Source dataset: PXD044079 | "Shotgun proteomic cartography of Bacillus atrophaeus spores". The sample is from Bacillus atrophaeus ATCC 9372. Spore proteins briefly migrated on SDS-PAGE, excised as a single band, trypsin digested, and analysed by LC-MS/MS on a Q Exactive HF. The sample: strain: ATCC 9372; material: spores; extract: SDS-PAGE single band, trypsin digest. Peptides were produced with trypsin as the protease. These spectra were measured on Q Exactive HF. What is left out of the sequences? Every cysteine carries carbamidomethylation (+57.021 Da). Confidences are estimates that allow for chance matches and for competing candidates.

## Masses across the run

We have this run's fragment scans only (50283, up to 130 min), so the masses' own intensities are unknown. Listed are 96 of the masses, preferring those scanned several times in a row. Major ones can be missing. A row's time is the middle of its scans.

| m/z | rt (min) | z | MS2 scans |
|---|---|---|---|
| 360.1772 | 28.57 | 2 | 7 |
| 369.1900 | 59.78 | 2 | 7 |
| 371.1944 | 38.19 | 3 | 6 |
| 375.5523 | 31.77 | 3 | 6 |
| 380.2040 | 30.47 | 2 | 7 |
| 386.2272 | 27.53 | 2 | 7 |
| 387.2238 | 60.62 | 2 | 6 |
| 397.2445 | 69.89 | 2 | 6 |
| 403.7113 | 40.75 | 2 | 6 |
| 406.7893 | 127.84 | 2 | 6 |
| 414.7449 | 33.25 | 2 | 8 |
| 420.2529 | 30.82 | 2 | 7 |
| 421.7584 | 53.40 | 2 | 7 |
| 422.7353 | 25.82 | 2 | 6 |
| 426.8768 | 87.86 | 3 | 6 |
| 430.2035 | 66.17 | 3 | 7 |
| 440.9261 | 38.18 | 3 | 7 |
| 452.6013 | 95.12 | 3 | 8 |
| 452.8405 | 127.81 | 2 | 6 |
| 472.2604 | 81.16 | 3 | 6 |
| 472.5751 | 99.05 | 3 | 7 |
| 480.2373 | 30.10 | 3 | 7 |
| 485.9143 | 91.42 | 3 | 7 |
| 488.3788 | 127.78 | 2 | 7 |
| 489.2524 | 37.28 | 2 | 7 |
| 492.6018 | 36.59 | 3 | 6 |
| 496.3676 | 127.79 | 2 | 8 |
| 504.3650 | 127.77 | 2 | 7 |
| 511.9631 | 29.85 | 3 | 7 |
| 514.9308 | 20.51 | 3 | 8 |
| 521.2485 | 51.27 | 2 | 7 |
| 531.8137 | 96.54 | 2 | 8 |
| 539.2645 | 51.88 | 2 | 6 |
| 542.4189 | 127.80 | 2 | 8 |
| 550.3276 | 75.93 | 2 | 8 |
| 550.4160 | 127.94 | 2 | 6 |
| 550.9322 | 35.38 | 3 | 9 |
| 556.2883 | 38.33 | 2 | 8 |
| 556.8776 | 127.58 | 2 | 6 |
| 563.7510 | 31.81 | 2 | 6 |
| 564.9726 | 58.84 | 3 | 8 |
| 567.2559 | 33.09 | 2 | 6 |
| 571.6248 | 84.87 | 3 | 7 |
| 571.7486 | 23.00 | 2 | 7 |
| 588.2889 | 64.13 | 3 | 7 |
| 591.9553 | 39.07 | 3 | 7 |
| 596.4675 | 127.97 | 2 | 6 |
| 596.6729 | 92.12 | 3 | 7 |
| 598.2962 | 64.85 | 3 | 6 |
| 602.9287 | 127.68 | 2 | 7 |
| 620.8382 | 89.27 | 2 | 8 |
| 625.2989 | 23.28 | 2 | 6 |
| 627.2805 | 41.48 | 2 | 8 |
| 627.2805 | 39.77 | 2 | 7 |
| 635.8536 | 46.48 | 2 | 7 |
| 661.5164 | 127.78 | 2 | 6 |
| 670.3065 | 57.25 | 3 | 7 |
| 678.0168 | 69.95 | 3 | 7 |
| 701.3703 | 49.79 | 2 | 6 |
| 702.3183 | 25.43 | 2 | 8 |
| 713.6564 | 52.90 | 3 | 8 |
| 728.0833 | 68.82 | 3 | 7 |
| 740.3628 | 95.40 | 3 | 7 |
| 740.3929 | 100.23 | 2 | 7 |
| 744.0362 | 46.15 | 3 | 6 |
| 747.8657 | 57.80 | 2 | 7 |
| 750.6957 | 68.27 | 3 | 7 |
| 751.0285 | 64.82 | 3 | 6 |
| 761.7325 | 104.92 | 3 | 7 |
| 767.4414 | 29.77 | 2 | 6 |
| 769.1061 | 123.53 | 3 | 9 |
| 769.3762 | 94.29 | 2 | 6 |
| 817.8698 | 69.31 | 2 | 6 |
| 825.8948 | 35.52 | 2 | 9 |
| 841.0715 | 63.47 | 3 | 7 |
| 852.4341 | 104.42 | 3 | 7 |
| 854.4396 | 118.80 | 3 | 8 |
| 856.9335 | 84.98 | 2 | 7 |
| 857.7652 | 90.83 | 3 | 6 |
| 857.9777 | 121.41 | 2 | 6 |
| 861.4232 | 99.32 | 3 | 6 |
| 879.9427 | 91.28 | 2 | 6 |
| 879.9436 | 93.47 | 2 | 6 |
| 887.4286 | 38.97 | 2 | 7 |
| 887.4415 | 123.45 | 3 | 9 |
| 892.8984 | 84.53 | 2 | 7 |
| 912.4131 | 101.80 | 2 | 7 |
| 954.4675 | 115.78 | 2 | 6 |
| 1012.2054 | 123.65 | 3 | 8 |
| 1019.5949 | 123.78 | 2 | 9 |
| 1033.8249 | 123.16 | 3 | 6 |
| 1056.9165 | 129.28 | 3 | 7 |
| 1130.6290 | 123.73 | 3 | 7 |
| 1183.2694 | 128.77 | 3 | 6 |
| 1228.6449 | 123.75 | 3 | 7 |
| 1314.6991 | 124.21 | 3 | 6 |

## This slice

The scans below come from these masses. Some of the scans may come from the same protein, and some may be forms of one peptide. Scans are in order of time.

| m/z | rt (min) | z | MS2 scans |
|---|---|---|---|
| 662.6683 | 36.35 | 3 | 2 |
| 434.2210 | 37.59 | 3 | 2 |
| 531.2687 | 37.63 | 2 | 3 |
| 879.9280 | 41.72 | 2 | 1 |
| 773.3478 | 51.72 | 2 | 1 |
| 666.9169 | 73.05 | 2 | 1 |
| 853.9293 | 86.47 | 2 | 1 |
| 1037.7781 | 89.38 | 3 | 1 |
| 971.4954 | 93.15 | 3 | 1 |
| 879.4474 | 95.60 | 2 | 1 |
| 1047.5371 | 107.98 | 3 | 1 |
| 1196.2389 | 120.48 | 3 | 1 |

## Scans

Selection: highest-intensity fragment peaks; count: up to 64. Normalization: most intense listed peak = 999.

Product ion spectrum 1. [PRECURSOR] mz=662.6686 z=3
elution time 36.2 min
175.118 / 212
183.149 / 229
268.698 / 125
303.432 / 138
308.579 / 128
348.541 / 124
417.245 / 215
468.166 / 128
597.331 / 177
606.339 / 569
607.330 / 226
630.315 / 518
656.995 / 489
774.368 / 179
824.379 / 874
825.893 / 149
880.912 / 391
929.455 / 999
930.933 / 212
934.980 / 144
Peak assignments: 175.12 -> y1 +R, 630.32 -> y10²⁺, 824.38 -> y14²⁺, 880.91 -> y15²⁺ +I, 929.46 -> y16²⁺ +P, 657.00 -> parent-NH3³⁺
Candidates:
  KPITASEEELEENNRAR, 0.90

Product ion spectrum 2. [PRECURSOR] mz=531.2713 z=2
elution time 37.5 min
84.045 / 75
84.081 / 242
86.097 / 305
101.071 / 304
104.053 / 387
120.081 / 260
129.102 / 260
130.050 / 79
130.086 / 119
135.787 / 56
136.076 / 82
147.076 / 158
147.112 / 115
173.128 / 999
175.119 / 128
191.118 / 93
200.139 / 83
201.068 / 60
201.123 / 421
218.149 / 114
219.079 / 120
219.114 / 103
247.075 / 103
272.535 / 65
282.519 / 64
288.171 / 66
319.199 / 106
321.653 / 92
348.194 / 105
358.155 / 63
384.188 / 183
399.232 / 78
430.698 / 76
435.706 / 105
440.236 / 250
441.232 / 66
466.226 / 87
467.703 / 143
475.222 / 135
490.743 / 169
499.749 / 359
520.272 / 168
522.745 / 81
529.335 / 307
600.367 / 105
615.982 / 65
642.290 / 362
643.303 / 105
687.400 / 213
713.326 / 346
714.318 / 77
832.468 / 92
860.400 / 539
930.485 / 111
Peak assignments: 147.11 -> y1 +K, 218.15 -> y2 +A, 319.20 -> y3 +T, 529.34 -> y5 +PL, 600.37 -> y6 +A, 687.40 -> y7 +S, 930.49 -> y9 +DQ, 247.08 -> b2 +MD, 129.10 -> y1-H2O, 130.09 -> y1-NH3, 200.14 -> y2-H2O, 201.12 -> y2-NH3, 399.23 -> y8-H2O²⁺, 219.08 -> a2, 384.19 -> internal QSAP, 84.05 -> immonium Q-NH3, 84.08 -> immonium K-NH3, 86.10 -> immonium L/I, 101.07 -> immonium Q, 104.05 -> immonium M
Candidates:
  MDQSAPLTAK, 0.90

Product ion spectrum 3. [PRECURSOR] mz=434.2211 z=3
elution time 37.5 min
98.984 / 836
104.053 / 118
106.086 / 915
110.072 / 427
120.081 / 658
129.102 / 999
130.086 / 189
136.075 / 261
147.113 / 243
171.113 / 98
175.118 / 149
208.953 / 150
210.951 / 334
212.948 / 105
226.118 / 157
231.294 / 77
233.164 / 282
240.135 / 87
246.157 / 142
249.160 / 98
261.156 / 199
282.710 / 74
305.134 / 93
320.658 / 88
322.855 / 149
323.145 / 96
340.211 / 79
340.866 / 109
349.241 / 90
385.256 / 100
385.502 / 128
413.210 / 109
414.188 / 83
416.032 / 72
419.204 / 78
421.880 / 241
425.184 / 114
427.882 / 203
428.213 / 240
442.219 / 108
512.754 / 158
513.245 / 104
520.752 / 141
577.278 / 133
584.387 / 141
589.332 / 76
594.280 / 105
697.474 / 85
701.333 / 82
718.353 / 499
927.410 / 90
Peak assignments: 147.11 -> y1 +K, 718.35 -> y7, 428.21 -> y8²⁺ +H, 594.28 -> y11²⁺ +FNA, 261.16 -> b2 +LF, 520.75 -> b10²⁺, 129.10 -> y1-H2O, 130.09 -> y1-NH3, 701.33 -> y7-NH3, 419.20 -> y8-H2O²⁺, 233.16 -> a2, 323.15 -> internal NAH, 104.05 -> immonium M, 110.07 -> immonium H, 120.08 -> immonium F
Candidates:
  LFNAHPTGAMNK, 0.99

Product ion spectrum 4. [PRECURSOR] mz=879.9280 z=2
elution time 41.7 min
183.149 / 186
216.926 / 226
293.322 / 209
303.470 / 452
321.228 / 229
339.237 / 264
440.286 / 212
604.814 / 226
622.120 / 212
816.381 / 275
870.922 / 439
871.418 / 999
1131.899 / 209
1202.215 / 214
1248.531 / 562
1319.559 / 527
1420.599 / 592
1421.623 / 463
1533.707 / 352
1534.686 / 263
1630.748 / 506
Peak assignments: 1248.53 -> y10, 1319.56 -> y11 +A, 1420.60 -> y12 +T, 1533.71 -> y13 +I, 1630.75 -> y14 +P, 339.24 -> b3 +KPI, 440.29 -> b4 +T, 321.23 -> b3-H2O, 870.92 -> parent-H2O²⁺, 871.42 -> parent-NH3²⁺
Candidates:
  KPITASEEELEENNR, 0.90

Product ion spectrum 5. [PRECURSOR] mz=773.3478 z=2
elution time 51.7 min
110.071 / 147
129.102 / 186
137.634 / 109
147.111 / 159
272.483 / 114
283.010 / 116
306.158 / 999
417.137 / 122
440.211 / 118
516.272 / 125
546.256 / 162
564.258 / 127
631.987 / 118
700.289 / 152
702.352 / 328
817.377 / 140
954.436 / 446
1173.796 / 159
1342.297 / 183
Peak assignments: 306.16 -> y2 +MR, 702.35 -> y6, 817.38 -> y7 +D, 954.44 -> y8 +H, 546.26 -> y9²⁺ +H, 110.07 -> immonium H
Candidates:
  GFSYHHDAPLDMR, 0.90

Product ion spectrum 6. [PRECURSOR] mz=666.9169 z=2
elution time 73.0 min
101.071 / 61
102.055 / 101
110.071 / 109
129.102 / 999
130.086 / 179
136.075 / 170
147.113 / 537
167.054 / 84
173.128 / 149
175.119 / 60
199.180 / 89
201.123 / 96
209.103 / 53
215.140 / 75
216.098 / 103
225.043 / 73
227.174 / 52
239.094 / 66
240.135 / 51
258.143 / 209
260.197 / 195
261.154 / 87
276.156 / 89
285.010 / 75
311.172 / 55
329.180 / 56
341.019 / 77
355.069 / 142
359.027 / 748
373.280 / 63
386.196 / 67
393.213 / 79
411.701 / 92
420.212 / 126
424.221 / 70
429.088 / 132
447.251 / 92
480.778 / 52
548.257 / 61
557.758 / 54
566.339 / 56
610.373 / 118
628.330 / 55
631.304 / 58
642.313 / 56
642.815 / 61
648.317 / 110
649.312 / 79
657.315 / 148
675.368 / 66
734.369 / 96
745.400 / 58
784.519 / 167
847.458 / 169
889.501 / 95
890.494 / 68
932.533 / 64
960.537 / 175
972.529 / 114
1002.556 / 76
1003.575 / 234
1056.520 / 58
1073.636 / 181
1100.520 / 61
Peak assignments: 147.11 -> y1 +K, 260.20 -> y2 +I, 373.28 -> y3 +L, 784.52 -> y7, 610.37 -> y11²⁺, 201.12 -> b2 +LS, 258.14 -> b3 +G, 847.46 -> b8, 960.54 -> b9 +I, 480.78 -> b9²⁺, 1073.64 -> b10 +L, 129.10 -> y1-H2O, 130.09 -> y1-NH3, 240.14 -> b3-H2O, 173.13 -> a2, 101.07 -> immonium Q, 136.08 -> immonium Y
Candidates:
  LSGYKGQLILIK, 0.99

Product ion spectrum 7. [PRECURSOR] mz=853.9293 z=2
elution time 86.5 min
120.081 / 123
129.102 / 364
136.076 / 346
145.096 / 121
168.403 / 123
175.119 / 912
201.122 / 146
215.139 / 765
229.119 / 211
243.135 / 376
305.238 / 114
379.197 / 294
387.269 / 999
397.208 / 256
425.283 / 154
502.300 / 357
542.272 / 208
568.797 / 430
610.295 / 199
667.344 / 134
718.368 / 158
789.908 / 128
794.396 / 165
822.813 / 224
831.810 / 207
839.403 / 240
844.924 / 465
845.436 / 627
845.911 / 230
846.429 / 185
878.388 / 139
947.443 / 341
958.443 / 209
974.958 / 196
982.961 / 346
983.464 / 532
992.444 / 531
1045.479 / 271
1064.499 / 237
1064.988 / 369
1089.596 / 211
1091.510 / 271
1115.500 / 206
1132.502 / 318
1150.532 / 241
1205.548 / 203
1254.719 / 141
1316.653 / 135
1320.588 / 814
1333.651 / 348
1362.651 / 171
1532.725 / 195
Peak assignments: 175.12 -> y1 +R, 387.27 -> y3 +LV, 502.30 -> y4 +D, 794.40 -> y6 +YE, 568.80 -> y8²⁺ +WR, 229.12 -> b2 +EV, 1205.55 -> b9, 1320.59 -> b10 +D, 1532.73 -> b12 +LV, 1362.65 -> y10-NH3, 201.12 -> a2, 844.92 -> parent-H2O²⁺, 136.08 -> immonium Y
Candidates:
  EVVNEWRYEDLVR, 0.99

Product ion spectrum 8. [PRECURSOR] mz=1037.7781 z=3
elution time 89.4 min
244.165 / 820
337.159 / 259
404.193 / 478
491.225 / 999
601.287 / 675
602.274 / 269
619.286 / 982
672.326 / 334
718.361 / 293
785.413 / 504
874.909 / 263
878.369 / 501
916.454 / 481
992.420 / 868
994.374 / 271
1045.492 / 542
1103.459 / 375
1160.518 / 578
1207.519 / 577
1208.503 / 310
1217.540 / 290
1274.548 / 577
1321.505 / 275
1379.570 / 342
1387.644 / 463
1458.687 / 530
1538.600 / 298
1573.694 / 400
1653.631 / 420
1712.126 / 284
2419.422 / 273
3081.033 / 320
Peak assignments: 244.17 -> y2 +PK, 404.19 -> y3 +C, 491.23 -> y4 +S, 619.29 -> y5 +Q, 718.36 -> y6 +V, 878.37 -> y7 +C, 992.42 -> y8 +N, 1207.52 -> y10 +SQ, 1538.60 -> y13 +CGN, 1653.63 -> y14 +D, 601.29 -> b5, 672.33 -> b6 +A, 785.41 -> b7 +L, 916.45 -> b8 +M, 1045.49 -> b9 +E, 1160.52 -> b10 +D, 1217.54 -> b11 +G, 1274.55 -> b12 +G, 1387.64 -> b13 +L, 1458.69 -> b14 +A, 1573.69 -> b15 +D, 1103.46 -> y9-NH3
Candidates:
  SDRLEALMEDGGLADCGNSQNCVQSCPK, 0.99

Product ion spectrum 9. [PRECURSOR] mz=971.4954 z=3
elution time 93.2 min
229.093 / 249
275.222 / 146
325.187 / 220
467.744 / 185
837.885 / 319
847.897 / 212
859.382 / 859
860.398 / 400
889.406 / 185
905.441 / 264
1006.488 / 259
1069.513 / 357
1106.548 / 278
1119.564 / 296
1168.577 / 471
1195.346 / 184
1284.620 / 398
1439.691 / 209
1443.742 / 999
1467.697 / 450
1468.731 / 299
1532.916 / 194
Peak assignments: 905.44 -> y8, 1006.49 -> y9 +T, 1119.56 -> y10 +L, 1443.74 -> y13 +PVQ, 859.38 -> b8, 1069.51 -> b10 +PI, 1168.58 -> b11 +V, 1467.70 -> b14 +NGQ, 325.19 -> internal QPV
Candidates:
  TASRNEEAPIVNGQPVQLTDQGIDMVK via the M+2 peak, 0.90

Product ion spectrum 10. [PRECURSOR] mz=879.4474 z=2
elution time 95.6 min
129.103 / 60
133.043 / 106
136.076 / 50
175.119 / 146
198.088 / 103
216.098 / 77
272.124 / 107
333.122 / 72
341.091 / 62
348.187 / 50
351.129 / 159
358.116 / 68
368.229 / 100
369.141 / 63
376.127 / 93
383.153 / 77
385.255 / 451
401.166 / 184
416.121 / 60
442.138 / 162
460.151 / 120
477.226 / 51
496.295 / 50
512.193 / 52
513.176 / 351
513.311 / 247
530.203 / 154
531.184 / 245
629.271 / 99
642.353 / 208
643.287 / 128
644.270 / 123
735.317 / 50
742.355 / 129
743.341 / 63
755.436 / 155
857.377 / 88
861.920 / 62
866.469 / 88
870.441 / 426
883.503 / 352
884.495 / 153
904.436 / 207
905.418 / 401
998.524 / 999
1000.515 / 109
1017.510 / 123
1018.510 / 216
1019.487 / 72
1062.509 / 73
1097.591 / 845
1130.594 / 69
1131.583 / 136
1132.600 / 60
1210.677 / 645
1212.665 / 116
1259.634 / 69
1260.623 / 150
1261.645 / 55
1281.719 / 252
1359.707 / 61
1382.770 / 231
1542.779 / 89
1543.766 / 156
Peak assignments: 175.12 -> y1 +R, 385.26 -> y3 +PI, 513.31 -> y4 +Q, 642.35 -> y5 +E, 755.44 -> y6 +L, 883.50 -> y7 +Q, 998.52 -> y8 +D, 1097.59 -> y9 +V, 1210.68 -> y10 +L, 1281.72 -> y11 +A, 1382.77 -> y12 +T, 1542.78 -> y13 +C, 216.10 -> b2 +QS, 376.13 -> b3 +C, 368.23 -> y3-NH3, 496.30 -> y4-NH3, 866.47 -> y7-NH3, 198.09 -> b2-H2O, 358.12 -> b3-H2O, 460.15 -> b4-NH3, 530.20 -> b5-H2O, 531.18 -> b5-NH3, 643.29 -> b6-H2O, 644.27 -> b6-NH3, 742.36 -> b7-H2O, 743.34 -> b7-NH3, 857.38 -> b8-H2O, 870.44 -> parent-H2O²⁺, 333.12 -> internal CTA, 133.04 -> immonium C(cam)
Candidates:
  QSCTALVDQLEQPIR, 0.99
Likely co-fragmented peptide: VGDEVEIIGLQEENSK, charge 2, m/z 879.94; its peaks: 272.12 -> b3, 348.19 -> y3, 401.17 -> b4, 477.23 -> y4, 904.44 -> y8

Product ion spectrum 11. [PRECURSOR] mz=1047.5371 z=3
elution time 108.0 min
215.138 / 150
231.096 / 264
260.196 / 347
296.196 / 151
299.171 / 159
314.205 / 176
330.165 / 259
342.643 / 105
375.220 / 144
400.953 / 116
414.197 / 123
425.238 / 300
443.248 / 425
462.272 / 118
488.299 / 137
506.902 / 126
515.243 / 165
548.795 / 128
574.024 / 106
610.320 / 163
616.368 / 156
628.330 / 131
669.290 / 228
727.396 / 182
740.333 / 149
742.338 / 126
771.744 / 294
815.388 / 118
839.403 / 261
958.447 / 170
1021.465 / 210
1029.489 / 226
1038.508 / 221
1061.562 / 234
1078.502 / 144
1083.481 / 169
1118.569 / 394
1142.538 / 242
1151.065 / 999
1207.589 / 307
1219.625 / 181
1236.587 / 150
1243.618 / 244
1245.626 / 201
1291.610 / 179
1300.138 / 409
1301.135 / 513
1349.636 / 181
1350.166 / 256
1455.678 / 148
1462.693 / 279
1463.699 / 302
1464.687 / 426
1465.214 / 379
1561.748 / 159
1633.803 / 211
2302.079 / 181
Peak assignments: 260.20 -> y2 +LK, 375.22 -> y3 +D, 488.30 -> y4 +L, 616.37 -> y5 +Q, 1061.56 -> y9, 1118.57 -> y10 +G, 1219.63 -> y11 +T, 610.32 -> y11²⁺, 1462.69 -> y13 +NE, 1151.07 -> y21²⁺, 1207.59 -> y22²⁺ +L, 1300.14 -> y24²⁺ +NA, 314.21 -> b3 +VIT, 443.25 -> b4 +E, 727.40 -> b7 +VNA, 1142.54 -> y21-NH3²⁺, 1291.61 -> y24-NH3²⁺, 296.20 -> b3-H2O, 425.24 -> b4-H2O, 215.14 -> internal IT, 231.10 -> internal TE, 299.17 -> internal NAL, 330.17 -> internal TEV, 414.20 -> internal EVNA, 1463.70 -> y13 13C
Candidates:
  VITEVNALPFSAEHAVNETGPGQYQLDLK, 0.90

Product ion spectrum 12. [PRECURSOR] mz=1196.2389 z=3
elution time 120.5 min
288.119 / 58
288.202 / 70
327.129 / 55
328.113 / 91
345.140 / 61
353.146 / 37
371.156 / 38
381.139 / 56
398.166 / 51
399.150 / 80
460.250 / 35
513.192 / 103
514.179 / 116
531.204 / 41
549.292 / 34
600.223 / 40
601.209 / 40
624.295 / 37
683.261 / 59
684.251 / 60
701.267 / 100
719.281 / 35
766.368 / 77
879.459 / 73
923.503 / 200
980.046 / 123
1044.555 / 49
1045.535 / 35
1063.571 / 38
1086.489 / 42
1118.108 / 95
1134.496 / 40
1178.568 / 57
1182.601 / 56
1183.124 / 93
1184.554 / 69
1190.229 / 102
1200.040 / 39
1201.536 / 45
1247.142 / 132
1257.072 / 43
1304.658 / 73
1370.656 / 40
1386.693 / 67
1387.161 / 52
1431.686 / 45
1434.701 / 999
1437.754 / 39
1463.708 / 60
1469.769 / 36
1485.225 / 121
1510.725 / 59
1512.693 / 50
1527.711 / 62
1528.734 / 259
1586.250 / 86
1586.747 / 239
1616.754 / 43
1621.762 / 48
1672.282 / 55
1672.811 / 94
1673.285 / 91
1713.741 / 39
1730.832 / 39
Peak assignments: 288.20 -> y2 +IR, 923.50 -> y16²⁺, 980.05 -> y17²⁺ +I, 1044.56 -> y18²⁺ +E, 1118.11 -> y19²⁺ +F, 1182.60 -> y20²⁺ +E, 1247.14 -> y21²⁺ +E, 1304.66 -> y22²⁺ +D, 1434.70 -> y24²⁺ +PY, 1485.23 -> y25²⁺ +T, 1528.73 -> y26²⁺ +S, 1586.25 -> y27²⁺ +D, 1621.76 -> y28²⁺ +A, 1672.28 -> y29²⁺ +T, 345.14 -> b3 +QDT, 531.20 -> b5 +AD, 719.28 -> b7 +ST, 327.13 -> b3-H2O, 328.11 -> b3-NH3, 398.17 -> b4-H2O, 399.15 -> b4-NH3, 513.19 -> b5-H2O, 514.18 -> b5-NH3, 600.22 -> b6-H2O, 601.21 -> b6-NH3, 701.27 -> b7-H2O, 1190.23 -> parent-H2O³⁺, 288.12 -> internal DTA, 1586.75 -> y27²⁺ 13C
Candidates:
  QDTADSTPYDEEFEIGYRPNLNVISALMEIR, 0.90

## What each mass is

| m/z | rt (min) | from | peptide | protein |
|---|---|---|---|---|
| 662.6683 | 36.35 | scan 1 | KPITASEEELEENNRAR | mraW |
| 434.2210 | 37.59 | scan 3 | LFNAHPTGAMNK | sdhB |
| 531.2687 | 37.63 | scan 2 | MDQSAPLTAK | mraW |
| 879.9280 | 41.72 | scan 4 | KPITASEEELEENNR | mraW |
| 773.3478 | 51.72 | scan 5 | GFSYHHDAPLDMR | mraW |
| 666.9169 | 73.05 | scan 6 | LSGYKGQLILIK | mraW |
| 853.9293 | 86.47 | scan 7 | EVVNEWRYEDLVR | mraW |
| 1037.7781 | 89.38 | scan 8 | SDRLEALMEDGGLADCGNSQNCVQSCPK | sdhB |
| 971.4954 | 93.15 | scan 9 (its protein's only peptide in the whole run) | TASRNEEAPIVNGQPVQLTDQGIDMVK via the M+2 peak | DNA repair protein RecN (A0ABM5LZ78) (rests on one peptide) |
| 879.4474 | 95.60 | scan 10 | QSCTALVDQLEQPIR | sdhB |
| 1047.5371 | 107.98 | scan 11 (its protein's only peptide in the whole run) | VITEVNALPFSAEHAVNETGPGQYQLDLK | Purine nucleoside phosphorylase (A0ABN3Z8Z6) (rests on one peptide) |
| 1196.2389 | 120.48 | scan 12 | QDTADSTPYDEEFEIGYRPNLNVISALMEIR | sdhB |

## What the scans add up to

- Scans 1, 2, 4, 5, 6 and 7: 6 peptides of Ribosomal RNA small subunit methyltransferase H (mraW, A0ABM5LVV4). These scans cover residues 65-76, 114-149 and 284-300 of its 311 residues.
- Scans 3, 8, 10 and 12: 4 peptides of succinate dehydrogenase (sdhB, A0ABM5LZN8). These scans cover residues 14-44, 82-96 and 185-224 of its 253 residues.